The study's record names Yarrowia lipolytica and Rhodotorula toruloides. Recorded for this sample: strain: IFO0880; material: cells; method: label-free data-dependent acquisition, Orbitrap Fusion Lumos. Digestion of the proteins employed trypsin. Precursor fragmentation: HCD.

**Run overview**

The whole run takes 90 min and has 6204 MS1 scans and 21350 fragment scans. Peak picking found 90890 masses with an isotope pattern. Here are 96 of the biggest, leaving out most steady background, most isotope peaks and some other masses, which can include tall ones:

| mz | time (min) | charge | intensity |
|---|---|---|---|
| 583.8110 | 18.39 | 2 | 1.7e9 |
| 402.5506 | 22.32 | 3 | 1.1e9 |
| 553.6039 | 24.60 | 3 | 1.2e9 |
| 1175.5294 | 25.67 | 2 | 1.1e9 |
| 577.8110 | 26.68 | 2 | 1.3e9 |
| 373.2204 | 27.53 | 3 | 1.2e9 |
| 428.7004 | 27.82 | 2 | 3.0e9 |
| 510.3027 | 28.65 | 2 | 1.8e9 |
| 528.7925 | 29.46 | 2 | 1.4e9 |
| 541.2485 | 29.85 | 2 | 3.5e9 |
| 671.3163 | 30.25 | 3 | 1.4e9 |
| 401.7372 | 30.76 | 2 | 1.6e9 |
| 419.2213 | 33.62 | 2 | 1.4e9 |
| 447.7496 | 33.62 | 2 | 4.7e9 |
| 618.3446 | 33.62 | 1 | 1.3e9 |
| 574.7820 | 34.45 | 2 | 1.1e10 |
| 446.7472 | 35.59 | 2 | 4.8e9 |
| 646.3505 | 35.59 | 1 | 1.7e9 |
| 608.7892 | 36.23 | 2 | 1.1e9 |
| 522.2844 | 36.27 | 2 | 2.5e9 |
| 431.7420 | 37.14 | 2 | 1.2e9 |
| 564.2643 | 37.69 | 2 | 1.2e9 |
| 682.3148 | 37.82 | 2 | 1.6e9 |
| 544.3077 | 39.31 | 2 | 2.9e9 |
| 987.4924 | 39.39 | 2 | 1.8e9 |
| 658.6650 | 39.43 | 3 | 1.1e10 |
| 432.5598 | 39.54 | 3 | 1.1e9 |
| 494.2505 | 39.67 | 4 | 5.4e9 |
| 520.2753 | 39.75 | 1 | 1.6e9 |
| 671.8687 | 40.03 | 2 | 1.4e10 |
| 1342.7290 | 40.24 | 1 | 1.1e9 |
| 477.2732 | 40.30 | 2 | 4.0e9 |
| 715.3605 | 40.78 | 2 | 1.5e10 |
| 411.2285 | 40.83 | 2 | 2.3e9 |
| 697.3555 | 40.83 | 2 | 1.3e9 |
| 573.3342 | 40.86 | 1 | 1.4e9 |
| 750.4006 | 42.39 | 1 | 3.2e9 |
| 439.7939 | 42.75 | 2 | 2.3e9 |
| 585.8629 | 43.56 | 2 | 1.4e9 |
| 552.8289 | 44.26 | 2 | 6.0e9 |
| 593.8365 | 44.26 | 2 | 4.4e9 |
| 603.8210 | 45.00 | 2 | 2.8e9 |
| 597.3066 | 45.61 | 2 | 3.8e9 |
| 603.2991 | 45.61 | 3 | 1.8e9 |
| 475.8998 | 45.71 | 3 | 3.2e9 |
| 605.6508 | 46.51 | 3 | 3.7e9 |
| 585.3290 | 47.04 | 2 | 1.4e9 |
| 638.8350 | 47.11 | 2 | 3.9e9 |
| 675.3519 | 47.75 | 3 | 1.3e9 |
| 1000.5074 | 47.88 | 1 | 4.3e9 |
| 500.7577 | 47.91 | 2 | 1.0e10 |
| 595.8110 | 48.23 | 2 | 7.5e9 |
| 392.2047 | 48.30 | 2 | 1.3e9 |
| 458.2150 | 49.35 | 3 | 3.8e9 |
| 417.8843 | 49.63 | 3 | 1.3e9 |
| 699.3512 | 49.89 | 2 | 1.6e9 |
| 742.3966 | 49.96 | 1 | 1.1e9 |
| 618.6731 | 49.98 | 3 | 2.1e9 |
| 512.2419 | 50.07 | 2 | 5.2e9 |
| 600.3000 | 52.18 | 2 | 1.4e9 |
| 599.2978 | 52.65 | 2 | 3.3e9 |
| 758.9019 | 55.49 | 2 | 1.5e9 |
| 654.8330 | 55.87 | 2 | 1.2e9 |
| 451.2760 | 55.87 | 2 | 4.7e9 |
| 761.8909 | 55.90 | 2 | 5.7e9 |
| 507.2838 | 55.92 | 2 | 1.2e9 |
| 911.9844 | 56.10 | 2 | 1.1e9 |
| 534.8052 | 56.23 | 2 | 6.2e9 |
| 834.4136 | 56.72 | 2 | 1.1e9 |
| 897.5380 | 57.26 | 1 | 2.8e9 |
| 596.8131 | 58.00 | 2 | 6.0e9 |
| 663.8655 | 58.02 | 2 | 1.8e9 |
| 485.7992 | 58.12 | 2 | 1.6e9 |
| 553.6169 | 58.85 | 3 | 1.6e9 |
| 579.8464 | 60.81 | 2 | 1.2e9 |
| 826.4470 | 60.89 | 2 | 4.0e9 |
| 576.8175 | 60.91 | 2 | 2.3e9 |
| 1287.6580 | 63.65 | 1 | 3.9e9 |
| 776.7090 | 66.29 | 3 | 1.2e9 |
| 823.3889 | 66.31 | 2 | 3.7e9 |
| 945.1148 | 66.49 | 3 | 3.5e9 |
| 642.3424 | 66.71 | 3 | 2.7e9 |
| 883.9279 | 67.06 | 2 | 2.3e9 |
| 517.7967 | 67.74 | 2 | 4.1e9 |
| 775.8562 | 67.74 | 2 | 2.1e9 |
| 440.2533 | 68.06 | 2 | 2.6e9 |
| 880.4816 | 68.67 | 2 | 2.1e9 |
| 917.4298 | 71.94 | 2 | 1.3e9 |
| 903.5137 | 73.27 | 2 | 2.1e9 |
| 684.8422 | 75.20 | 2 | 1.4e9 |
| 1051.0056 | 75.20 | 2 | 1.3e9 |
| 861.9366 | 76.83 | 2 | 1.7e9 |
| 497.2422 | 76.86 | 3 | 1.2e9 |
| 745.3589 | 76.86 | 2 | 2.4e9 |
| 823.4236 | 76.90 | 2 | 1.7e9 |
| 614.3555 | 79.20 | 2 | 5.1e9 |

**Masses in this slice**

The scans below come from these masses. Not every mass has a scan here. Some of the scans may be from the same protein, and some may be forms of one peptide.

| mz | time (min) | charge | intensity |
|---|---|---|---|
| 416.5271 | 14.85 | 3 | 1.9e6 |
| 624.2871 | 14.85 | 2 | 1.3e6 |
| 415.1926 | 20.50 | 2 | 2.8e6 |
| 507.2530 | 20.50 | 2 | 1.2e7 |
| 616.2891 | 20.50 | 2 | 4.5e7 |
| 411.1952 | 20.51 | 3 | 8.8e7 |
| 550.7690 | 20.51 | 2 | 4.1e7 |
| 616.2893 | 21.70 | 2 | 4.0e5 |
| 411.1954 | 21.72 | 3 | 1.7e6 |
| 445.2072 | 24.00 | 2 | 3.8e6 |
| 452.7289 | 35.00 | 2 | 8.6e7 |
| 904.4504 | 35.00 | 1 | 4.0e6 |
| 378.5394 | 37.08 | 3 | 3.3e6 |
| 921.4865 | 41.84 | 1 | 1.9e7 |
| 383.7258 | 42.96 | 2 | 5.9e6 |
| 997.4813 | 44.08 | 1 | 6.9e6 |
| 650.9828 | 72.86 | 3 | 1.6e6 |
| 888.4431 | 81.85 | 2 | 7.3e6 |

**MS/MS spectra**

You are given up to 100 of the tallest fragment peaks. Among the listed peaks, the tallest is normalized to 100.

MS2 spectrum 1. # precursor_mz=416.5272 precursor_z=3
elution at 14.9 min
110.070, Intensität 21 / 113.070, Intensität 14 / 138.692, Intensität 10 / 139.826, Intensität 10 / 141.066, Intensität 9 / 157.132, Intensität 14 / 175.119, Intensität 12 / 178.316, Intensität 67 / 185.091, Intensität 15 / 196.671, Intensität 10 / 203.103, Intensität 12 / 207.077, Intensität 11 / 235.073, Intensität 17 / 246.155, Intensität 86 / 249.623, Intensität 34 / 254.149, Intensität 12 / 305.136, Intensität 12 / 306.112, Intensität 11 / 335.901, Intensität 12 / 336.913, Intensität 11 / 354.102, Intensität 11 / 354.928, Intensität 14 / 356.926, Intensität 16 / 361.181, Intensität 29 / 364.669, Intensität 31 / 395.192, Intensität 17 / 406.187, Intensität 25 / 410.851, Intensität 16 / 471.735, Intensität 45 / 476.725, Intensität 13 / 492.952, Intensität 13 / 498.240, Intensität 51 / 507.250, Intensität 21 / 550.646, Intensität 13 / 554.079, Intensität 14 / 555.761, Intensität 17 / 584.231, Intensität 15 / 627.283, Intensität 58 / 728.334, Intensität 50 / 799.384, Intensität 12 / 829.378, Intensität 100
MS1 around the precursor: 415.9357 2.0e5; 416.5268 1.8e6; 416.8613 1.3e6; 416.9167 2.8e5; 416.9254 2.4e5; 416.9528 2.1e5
Putative peptide: M(ox)SAITTEHDAR
Assignment confidence: high, 99%
Peaks accounted for: y7 (829.378); y2 (246.155); y5 (627.283); y4 (498.240); y6 (728.334); y8^2+ (471.735); y4^2+ (249.623); y6^2+ (364.669); y3 (361.181); y7-18^2+ (406.187); y9^2+ (507.250); imm H (110.070); b2 (235.073); p-64^3+ (395.192); p-17^3+ (410.851); TT-18 internal (185.091); TT internal (203.103); y5-18^2+ (305.136); y1 (175.119); b3 (306.112); a2 (207.077)

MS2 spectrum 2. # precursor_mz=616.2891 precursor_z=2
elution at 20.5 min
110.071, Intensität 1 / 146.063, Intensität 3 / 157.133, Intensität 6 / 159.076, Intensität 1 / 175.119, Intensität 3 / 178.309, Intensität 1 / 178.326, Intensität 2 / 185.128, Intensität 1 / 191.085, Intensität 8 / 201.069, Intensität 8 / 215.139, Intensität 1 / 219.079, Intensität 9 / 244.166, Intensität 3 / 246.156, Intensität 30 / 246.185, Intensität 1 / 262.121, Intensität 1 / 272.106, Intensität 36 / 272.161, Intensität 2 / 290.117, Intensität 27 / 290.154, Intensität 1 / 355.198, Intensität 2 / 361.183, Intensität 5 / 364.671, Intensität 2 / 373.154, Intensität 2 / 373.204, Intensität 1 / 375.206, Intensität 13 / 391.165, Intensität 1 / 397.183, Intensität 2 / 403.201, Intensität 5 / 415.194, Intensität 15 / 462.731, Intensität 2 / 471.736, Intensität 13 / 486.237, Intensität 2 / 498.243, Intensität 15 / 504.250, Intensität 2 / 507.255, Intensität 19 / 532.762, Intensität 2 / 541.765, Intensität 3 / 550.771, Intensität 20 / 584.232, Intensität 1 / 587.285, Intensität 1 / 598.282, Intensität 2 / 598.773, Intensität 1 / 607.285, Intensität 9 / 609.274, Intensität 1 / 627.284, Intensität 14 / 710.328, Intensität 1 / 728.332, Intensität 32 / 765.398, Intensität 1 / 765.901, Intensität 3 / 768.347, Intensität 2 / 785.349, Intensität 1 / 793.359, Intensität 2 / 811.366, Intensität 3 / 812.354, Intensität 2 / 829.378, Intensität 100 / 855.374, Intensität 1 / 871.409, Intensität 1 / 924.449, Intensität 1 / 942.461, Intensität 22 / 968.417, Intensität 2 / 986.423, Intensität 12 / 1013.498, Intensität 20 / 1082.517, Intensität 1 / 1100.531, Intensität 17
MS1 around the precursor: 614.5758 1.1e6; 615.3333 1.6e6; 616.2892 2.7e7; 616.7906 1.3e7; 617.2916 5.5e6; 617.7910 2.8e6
Against scan 1, the neutral mass is about 16.00 Da lighter. The peaks in common include that scan's y3, y4, y5, y6, y6^2+, y7, y8^2+ and y9^2+. Shifted by that mass: scan 1's b2 to 219.079, b3 to 290.117.
Putative peptide: MSAITTEHDAR
Assignment confidence: high, 99%
Peaks accounted for: y7 (829.378); b3-18 (272.106); y6 (728.332); y2 (246.156); b3 (290.117); y8 (942.461); y10^2+ (550.771); y9 (1013.498); y9^2+ (507.255); y10 (1100.531); y7^2+ (415.194); y4 (498.243); y5 (627.284); a4 (375.206); y8^2+ (471.736); b9 (986.423); b2 (219.079); p-18^2+ (607.285); b2-18 (201.069); a2 (191.085); AI-28 internal (157.133); y3 (361.183); b4 (403.201); y7-18 (811.366); y1 (175.119); y10-18^2+ (541.765); SAI internal (272.161); b5 (504.250); y7-17 (812.354); y6^2+ (364.671); b5-18 (486.237); y8-18^2+ (462.731); b9-18 (968.417); AI internal (185.128); y10-18 (1082.517); y8-18 (924.449); y6-18 (710.328); b6-18 (587.285); a3 (262.121); y5-18 (609.274); IT internal (215.139); SA internal (159.076); imm H (110.071)

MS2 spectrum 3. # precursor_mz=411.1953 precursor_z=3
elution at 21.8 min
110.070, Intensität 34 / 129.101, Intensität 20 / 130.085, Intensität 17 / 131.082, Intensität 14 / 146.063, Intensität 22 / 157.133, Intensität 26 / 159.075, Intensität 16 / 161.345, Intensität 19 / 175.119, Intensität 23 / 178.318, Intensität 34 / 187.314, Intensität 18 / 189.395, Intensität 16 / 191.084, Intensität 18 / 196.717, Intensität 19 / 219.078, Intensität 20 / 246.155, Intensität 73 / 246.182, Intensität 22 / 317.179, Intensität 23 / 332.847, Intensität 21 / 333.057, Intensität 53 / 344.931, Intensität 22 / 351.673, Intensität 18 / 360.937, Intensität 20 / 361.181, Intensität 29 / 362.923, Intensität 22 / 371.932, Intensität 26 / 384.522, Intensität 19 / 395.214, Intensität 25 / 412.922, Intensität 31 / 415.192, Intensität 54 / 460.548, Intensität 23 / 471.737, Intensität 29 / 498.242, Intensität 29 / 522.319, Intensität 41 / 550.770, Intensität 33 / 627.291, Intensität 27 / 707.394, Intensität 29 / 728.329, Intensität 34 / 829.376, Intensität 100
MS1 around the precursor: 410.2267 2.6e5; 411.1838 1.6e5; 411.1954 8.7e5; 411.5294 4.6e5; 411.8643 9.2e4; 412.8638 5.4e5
The same neutral mass as scan 2, in a different charge state. Shared peaks include scan 2's y3, y4, y5, y6, y7, y7^2+, y8^2+ and y10^2+.
Putative peptide: MSAITTEHDAR
Assignment confidence: high, 99%
Peaks accounted for: y7 (829.376); y2 (246.155); y7^2+ (415.192); imm H (110.070); y6 (728.329); y10^2+ (550.770); y3 (361.181); y8^2+ (471.737); y4 (498.242); y5 (627.291); y1 (175.119); b2 (219.078); a2 (191.084); SA internal (159.075); SA-28 internal (131.082)

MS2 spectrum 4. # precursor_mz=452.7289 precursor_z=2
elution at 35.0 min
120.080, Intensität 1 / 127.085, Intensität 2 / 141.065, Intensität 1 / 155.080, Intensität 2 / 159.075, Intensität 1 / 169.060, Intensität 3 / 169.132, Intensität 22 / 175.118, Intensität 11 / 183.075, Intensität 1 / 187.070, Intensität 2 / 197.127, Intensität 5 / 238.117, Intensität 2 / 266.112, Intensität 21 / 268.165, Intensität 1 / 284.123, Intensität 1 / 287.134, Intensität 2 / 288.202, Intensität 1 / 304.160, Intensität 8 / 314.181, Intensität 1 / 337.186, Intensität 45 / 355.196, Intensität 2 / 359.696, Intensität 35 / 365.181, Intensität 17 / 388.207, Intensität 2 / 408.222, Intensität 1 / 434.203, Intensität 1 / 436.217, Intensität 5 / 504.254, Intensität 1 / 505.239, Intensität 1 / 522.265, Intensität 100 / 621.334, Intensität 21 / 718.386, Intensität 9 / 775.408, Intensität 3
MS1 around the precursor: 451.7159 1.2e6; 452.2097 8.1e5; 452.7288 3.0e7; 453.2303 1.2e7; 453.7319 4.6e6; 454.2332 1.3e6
Putative peptide: EGPVAFER
Assignment confidence: high, 99%
Peaks accounted for: y4 (522.265); y6^2+ (359.696); PV-28 internal (169.132); y5 (621.334); b3-18 (266.112); b4-18 (365.181); y1 (175.118); y6 (718.386); y2 (304.160); b5-18 (436.217); PV internal (197.127); b2-18 (169.060); y7 (775.408); y7^2+ (388.207); GP internal (155.080); b2 (187.070); GP-28 internal (127.085); y2-17 (287.134); imm F (120.080); y4-17 (505.239); y3-17 (434.203); y4-18 (504.254); b3 (284.123); PVA internal (268.165); a2 (159.075)

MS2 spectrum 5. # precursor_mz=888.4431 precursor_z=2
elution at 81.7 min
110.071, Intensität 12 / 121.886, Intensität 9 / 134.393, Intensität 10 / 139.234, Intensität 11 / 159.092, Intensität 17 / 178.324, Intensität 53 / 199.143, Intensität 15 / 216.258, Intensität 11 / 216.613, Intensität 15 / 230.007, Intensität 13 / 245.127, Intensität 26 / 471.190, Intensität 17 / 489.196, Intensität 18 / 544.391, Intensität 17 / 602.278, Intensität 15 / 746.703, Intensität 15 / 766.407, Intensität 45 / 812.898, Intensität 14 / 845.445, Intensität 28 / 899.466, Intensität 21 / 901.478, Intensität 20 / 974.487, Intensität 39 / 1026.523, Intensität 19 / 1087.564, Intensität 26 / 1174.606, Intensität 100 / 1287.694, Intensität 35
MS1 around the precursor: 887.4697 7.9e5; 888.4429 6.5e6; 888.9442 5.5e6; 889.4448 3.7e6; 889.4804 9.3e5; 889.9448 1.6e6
Putative peptide: EDPFLSLENAELGVSR
Assignment confidence: fairly high, 90%
Peaks accounted for: y11 (1174.606); y14^2+ (766.407); y9 (974.487); y12 (1287.694); y8 (845.445); y2-17 (245.127); y10 (1087.564); b4 (489.196); b4-18 (471.190); b5 (602.278)

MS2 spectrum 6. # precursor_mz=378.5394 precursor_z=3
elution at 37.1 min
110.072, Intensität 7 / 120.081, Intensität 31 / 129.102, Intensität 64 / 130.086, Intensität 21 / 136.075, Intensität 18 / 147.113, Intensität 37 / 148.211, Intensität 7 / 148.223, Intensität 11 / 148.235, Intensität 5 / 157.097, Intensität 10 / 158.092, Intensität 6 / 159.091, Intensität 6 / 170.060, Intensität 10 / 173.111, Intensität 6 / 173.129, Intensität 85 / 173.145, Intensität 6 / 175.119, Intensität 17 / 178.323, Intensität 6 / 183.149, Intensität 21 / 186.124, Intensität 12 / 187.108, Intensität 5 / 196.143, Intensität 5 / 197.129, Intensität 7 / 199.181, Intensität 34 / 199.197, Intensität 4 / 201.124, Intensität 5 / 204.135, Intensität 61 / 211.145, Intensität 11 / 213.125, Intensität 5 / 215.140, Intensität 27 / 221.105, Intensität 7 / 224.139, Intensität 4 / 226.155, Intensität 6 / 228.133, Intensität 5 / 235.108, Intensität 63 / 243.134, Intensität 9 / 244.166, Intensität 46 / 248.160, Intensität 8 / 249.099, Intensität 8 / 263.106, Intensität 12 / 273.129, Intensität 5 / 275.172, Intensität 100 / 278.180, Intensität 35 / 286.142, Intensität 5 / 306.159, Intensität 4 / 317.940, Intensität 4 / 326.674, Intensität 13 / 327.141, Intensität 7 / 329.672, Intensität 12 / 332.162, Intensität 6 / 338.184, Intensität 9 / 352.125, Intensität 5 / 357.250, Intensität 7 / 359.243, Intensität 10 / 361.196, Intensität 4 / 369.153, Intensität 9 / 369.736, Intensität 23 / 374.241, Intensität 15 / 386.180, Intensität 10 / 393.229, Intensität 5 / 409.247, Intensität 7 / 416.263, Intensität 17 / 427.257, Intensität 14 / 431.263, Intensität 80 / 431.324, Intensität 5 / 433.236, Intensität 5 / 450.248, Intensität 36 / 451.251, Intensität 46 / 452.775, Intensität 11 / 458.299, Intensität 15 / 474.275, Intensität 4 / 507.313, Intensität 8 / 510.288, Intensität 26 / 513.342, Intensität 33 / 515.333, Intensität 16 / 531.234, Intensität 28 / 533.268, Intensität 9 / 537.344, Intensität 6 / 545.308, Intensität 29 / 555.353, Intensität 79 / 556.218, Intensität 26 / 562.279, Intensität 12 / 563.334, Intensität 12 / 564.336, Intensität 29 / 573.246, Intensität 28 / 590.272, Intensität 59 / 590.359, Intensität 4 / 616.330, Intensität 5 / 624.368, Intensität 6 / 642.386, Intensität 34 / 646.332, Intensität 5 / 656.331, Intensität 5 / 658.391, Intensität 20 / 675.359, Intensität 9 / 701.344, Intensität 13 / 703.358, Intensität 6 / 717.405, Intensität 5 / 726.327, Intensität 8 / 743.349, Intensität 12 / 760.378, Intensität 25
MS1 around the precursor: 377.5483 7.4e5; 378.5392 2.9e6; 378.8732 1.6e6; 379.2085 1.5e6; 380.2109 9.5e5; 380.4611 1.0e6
Putative peptide: NDRFGLGVAGK
Assignment confidence: high, 99%
Peaks accounted for: y3 (275.172); y5 (431.263); y1-18 (129.102); y2 (204.135); b5 (590.272); y1 (147.113); imm F (120.081); b5-17 (573.246); y10^2+ (510.288); b7 (760.378); y1-17 (130.086); y4 (374.241); y2-18 (186.124); a5 (562.279); b7-17 (743.349); y9^2+ (452.775); b3 (386.180); b3-17 (369.153); a6 (675.359); b6 (703.358); y2-17 (187.108); GLG internal (228.133)

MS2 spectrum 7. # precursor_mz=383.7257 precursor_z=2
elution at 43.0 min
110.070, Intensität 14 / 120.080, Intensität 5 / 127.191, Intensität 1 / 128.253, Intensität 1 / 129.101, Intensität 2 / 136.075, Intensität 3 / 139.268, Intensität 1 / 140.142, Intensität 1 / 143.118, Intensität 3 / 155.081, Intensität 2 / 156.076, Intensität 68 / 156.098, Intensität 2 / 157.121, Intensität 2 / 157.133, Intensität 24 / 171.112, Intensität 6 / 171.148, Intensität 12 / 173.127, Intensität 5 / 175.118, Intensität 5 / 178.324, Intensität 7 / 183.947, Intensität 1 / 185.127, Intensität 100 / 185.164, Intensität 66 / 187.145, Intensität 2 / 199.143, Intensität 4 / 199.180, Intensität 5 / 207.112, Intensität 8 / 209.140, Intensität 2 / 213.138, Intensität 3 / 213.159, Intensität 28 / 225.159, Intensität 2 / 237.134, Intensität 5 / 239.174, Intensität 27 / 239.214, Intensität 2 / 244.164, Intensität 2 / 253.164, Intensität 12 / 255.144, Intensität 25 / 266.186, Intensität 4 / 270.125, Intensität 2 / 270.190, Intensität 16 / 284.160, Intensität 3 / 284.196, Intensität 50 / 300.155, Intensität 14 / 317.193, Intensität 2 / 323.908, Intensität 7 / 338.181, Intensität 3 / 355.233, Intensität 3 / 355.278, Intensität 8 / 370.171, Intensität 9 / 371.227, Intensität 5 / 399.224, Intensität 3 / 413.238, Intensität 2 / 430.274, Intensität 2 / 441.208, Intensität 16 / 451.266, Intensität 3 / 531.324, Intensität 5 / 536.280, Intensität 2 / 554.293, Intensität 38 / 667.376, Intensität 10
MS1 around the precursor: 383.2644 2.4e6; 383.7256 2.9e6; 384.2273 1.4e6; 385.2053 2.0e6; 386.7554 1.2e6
Putative peptide: VLLADVH
Assignment confidence: high, 99%
Peaks accounted for: LA internal (185.127); y1 (156.076); a2 (185.164); y5 (554.293); b2 (213.159); y2 (255.144); LA-28 internal (157.133); y4 (441.208); LAD internal (300.155); imm H (110.070); y6 (667.376); y3 (370.171); y2-18 (237.134); LADV internal (399.224); LLAD internal (413.238); y5-18 (536.280)

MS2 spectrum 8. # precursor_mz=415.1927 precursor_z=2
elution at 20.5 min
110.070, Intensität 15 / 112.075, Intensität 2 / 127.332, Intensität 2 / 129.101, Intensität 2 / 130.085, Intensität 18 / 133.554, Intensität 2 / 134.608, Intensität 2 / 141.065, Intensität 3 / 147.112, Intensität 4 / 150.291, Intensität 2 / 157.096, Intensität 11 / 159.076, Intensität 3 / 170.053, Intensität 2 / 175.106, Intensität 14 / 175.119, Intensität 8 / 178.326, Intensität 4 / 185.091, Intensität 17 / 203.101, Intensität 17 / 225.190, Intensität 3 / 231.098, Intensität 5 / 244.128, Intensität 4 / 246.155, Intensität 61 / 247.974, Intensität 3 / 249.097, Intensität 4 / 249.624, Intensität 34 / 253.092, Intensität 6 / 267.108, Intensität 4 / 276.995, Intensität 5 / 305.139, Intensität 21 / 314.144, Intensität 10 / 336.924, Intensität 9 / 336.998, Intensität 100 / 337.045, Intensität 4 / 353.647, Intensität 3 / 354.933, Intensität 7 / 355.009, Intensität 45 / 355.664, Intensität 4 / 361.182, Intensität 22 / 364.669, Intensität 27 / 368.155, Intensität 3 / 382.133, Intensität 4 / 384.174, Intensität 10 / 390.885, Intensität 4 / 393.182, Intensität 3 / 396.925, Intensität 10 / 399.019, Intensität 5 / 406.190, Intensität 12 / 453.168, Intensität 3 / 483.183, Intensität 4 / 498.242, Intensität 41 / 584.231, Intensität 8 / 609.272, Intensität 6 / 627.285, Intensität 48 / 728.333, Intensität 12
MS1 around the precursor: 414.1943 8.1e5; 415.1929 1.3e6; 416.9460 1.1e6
Relative to scan 2, the neutral mass is about 402.19 Da lighter. The two peak together, so the shorter may have broken off the longer in the ion source. The peaks in common include scan 2's y1, y2, y3, y4, y5, y6 and y6^2+. Moved by the same mass: that scan's b9 to 584.231 (b5 here).
Putative peptide: TTEHDAR
Assignment confidence: high, 99%
Peaks accounted for: y2 (246.155); y5 (627.285); y4 (498.242); y4^2+ (249.624); y6^2+ (364.669); y3 (361.182); y5-18^2+ (305.139); b2-18 (185.091); b2 (203.101); imm H (110.070); a2 (175.106); y6 (728.333); p-18^2+ (406.190); y5^2+ (314.144); y1 (175.119); b5 (584.231); HD internal (253.092); y5-18 (609.272); TE internal (231.098); EH internal (267.108); EH-18 internal (249.097); TEHD internal (483.183); y6-18^2+ (355.664); EHD internal (382.133); TEH internal (368.155)

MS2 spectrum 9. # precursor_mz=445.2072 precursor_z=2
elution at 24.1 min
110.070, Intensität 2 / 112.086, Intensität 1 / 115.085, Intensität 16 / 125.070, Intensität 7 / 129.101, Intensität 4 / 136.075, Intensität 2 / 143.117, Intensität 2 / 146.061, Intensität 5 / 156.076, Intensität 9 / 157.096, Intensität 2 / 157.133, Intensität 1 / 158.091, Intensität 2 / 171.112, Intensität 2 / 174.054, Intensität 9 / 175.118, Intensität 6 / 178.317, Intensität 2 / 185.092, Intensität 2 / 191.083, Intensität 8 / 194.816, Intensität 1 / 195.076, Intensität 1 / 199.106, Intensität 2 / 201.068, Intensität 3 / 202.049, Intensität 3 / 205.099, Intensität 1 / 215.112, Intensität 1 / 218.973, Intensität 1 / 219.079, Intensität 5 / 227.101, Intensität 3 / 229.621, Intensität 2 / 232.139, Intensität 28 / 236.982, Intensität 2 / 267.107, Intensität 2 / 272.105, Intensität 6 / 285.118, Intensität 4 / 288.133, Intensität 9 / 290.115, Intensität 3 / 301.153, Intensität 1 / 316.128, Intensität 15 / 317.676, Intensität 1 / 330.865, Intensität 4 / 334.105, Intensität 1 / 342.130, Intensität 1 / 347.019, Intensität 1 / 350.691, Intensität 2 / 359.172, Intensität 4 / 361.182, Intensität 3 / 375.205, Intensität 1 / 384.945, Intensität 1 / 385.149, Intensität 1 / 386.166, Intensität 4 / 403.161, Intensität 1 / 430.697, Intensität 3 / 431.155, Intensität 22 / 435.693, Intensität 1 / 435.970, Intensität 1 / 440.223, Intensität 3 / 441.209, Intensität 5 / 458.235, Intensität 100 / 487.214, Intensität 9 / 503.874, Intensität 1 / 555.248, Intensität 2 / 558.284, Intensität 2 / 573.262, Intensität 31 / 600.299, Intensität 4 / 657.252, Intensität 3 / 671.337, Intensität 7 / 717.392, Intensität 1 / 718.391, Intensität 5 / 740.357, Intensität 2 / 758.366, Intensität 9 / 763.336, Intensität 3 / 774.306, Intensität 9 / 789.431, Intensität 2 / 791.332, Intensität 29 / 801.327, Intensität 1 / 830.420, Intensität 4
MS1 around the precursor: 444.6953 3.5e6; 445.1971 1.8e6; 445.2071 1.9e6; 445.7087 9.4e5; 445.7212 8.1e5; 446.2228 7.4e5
Relative to scan 2, this peptide measures about 342.16 Da lighter. Shared peaks include scan 2's b2 and b3. Moved by the same mass: scan 2's y4 to 156.076 (y1 here), y5 to 285.118 (y2 here), y6 to 386.166 (y3 here), y7 to 487.214 (y4 here), y8 to 600.299 (y5 here).
Putative peptide: MSAITTEH
Assignment confidence: high, 99%
Peaks accounted for: y4 (487.214); y1 (156.076); y7 (758.366); a2 (191.083); y6 (671.337); b3-18 (272.105); b2 (219.079); y5 (600.299); y3 (386.166); y2 (285.118); b2-18 (201.068); b3 (290.115); y2-18 (267.107); y7-18 (740.357); imm H (110.070)

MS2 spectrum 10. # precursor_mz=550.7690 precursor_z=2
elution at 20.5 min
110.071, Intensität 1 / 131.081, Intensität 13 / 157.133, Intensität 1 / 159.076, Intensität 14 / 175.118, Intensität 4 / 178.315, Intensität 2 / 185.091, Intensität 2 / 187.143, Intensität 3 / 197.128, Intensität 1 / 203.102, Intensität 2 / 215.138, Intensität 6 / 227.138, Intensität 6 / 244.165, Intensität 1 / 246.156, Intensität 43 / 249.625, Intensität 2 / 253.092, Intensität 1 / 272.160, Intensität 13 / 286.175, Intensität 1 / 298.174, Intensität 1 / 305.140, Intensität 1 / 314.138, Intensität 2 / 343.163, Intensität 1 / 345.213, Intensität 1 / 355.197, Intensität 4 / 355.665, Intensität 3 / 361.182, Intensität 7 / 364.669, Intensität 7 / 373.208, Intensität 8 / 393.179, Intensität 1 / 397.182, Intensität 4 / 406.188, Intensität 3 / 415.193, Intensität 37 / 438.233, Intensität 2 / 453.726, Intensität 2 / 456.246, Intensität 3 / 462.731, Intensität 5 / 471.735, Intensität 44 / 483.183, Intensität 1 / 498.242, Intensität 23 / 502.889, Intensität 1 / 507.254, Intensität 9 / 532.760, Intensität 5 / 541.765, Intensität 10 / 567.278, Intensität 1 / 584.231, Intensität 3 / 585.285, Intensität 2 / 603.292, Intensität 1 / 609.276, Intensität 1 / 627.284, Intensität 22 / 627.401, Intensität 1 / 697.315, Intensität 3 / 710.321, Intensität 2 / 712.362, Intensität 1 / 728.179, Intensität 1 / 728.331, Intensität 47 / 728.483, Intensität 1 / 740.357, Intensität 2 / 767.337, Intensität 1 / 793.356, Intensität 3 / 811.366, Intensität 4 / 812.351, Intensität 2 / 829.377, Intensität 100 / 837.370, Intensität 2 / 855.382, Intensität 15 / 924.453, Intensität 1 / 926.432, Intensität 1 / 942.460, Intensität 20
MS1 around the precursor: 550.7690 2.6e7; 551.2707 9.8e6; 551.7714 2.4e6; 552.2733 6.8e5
Against scan 2, this peptide measures about 131.04 Da lighter. The two peak together, so the shorter may have broken off the longer in the ion source. The peaks in common include scan 2's y5, y6, y6^2+, y7, y7^2+, y8, y8^2+ and y9^2+. Shifted by that mass: that scan's b3 to 159.076 (b2 here), b4 to 272.160 (b3 here), b5 to 373.208 (b4 here), b9 to 855.382 (b8 here).
Putative peptide: SAITTEHDAR
Assignment confidence: high, 99%
Peaks accounted for: y7 (829.377); y6 (728.331); y8^2+ (471.735); y2 (246.156); y7^2+ (415.193); y4 (498.242); y5 (627.284); y8 (942.460); b8 (855.382); b2 (159.076); b3 (272.160); a2 (131.081); p-18^2+ (541.765); y9^2+ (507.254); b4 (373.208); y6^2+ (364.669); y3 (361.182); IT internal (215.138); y8-18^2+ (462.731); b4-18 (355.197); y1 (175.118); y7-18 (811.366); y7-18^2+ (406.188); b5-18 (456.246); IT-28 internal (187.143); y6-18^2+ (355.665); y7-17 (812.351); b7 (740.357); b6-18 (585.285); TT internal (203.102); TT-18 internal (185.091); y6-18 (710.321); b8-18 (837.370); TEHD internal (483.183); IT-18 internal (197.128); a7 (712.362); b6 (603.292); y5-18 (609.276); a4 (345.213); HD internal (253.092); y5-18^2+ (305.140); y8-18 (924.453); imm H (110.071); AIT internal (286.175); a3 (244.165)

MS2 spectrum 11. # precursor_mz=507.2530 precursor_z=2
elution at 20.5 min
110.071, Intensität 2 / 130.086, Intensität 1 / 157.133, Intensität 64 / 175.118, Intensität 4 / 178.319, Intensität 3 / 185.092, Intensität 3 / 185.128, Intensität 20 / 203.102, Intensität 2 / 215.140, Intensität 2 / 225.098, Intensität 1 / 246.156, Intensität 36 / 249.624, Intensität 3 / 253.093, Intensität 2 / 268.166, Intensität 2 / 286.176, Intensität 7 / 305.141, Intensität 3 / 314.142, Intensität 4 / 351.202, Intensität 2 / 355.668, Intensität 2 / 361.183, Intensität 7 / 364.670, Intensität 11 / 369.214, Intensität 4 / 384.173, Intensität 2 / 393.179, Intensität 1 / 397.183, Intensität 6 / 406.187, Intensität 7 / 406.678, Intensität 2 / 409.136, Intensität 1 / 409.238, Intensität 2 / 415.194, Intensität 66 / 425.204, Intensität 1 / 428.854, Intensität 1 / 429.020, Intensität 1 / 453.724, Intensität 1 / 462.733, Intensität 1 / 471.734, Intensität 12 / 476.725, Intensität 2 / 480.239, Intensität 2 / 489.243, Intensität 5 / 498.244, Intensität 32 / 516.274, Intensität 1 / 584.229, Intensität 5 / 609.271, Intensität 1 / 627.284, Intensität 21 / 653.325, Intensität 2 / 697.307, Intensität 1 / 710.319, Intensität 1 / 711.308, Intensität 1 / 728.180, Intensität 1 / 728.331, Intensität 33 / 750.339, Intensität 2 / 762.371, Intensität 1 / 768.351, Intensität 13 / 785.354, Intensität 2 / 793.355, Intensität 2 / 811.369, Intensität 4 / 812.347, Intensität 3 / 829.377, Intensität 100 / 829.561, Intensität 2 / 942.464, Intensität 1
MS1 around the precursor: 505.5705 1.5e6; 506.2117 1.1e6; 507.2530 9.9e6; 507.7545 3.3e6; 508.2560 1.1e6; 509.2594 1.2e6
Relative to scan 10, this peptide measures about 87.03 Da lighter. The two peak together, so the shorter may have broken off the longer in the ion source. Shared peaks include that scan's y4, y5, y6, y6^2+, y7, y7^2+, y8 and y8^2+. Moved by the same mass: that scan's b3 to 185.128 (b2 here), b4 to 286.176 (b3 here), b7 to 653.325 (b6 here), b8 to 768.351 (b7 here).
Putative peptide: AITTEHDAR
Assignment confidence: high, 99%
Peaks accounted for: y7 (829.377); y7^2+ (415.194); a2 (157.133); y2 (246.156); y6 (728.331); y4 (498.244); y5 (627.284); b2 (185.128); b7 (768.351); y8^2+ (471.734); y6^2+ (364.670); y7-18^2+ (406.187); y3 (361.183); b3 (286.176); y1 (175.118); y7-18 (811.369); b4-18 (369.214); y5^2+ (314.142); y4^2+ (249.624); y7-17 (812.347); TT-18 internal (185.092); y5-18^2+ (305.141); TT internal (203.102); b3-18 (268.166); y6-18^2+ (355.668); imm H (110.071); IT internal (215.140); HD internal (253.093); b7-18 (750.339); b6 (653.325); y7-17^2+ (406.678); y5-18 (609.271); y8 (942.464); y8-18^2+ (462.733); HD-28 internal (225.098); y6-18 (710.319); y6-17 (711.308)

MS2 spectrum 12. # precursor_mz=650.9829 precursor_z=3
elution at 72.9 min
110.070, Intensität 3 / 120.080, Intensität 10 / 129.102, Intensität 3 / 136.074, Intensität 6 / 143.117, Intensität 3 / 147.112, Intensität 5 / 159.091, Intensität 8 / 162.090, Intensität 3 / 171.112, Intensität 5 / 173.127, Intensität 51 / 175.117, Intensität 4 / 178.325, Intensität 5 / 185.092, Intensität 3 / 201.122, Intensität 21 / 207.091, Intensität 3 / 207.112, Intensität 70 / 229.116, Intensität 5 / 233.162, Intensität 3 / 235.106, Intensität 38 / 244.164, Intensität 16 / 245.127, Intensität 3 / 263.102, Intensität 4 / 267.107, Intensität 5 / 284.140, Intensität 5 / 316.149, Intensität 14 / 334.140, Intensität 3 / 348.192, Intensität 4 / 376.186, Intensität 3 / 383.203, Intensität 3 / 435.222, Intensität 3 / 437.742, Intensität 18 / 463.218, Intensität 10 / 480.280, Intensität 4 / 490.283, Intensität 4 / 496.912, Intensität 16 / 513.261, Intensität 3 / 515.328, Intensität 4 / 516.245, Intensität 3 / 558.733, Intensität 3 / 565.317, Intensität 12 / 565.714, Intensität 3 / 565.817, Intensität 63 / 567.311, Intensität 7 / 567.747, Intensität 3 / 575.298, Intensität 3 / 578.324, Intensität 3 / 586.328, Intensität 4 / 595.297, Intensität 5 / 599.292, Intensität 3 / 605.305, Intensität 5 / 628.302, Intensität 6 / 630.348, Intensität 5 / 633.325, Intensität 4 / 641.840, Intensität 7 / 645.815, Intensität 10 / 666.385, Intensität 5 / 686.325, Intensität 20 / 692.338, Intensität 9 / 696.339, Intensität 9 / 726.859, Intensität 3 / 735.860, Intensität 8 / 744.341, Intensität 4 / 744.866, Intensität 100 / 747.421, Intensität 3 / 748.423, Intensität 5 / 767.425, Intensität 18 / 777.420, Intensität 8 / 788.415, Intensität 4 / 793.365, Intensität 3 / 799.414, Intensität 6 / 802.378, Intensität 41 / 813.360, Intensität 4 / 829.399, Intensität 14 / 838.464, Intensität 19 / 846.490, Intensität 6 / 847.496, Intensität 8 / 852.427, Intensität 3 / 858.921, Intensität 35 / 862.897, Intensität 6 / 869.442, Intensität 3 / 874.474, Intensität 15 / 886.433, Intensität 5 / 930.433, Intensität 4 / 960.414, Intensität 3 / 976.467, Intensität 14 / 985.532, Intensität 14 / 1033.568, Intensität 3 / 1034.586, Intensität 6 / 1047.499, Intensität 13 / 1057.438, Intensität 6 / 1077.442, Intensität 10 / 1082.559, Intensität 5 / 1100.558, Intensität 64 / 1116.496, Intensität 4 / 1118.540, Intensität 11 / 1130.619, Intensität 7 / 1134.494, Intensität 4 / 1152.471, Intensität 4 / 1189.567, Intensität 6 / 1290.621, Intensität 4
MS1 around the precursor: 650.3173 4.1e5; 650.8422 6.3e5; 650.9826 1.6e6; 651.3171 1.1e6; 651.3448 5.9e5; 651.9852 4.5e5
Putative peptide: none found

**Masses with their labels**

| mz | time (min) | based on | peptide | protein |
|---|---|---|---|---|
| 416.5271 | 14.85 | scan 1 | M(ox)SAITTEHDAR | Tyrosine--tRNA ligase (A0A061ANA1) |
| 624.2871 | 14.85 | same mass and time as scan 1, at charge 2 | M(ox)SAITTEHDAR | Tyrosine--tRNA ligase (A0A061ANA1) |
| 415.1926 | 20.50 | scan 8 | TTEHDAR | Tyrosine--tRNA ligase (A0A061ANA1) |
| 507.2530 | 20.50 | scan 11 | AITTEHDAR | Tyrosine--tRNA ligase (A0A061ANA1) |
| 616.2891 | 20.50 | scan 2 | MSAITTEHDAR | Tyrosine--tRNA ligase (A0A061ANA1) |
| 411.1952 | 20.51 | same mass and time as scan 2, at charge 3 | MSAITTEHDAR | Tyrosine--tRNA ligase (A0A061ANA1) |
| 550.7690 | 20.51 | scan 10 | SAITTEHDAR | Tyrosine--tRNA ligase (A0A061ANA1) |
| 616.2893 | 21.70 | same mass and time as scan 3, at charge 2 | MSAITTEHDAR | Tyrosine--tRNA ligase (A0A061ANA1) |
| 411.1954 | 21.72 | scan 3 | MSAITTEHDAR | Tyrosine--tRNA ligase (A0A061ANA1) |
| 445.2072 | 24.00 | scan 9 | MSAITTEH | Tyrosine--tRNA ligase (A0A061ANA1) |
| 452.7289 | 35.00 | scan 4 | EGPVAFER | Pre-mRNA-processing protein 45 (A0A511KKT8) |
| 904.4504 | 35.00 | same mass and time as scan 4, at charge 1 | EGPVAFER | Pre-mRNA-processing protein 45 (A0A511KKT8) |
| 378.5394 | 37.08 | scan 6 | NDRFGLGVAGK | Pre-mRNA-processing protein 45 (A0A511KKT8) |
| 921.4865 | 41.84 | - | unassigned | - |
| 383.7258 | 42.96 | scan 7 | VLLADVH | Tyrosine--tRNA ligase (A0A061ANA1) |
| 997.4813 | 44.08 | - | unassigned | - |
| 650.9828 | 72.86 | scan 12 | unassigned | - |
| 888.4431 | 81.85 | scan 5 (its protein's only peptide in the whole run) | EDPFLSLENAELGVSR | Acyl-protein thioesterase 1 (A0A2T0A0C7) (rests on one peptide) |

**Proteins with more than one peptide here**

- Scans 1, 2, 3, 7, 8, 9, 10 and 11: 6 peptides of Tyrosine--tRNA ligase (RHTO0S_04e00628g, A0A061ANA1). These scans cover residues 85-91 and 150-160 of its 433 residues.
- Scans 4 and 6: 2 peptides of Pre-mRNA-processing protein 45 (Rt10032_c10g4081, A0A511KKT8). These scans cover residues 537-547 and 561-568 of its 611 residues.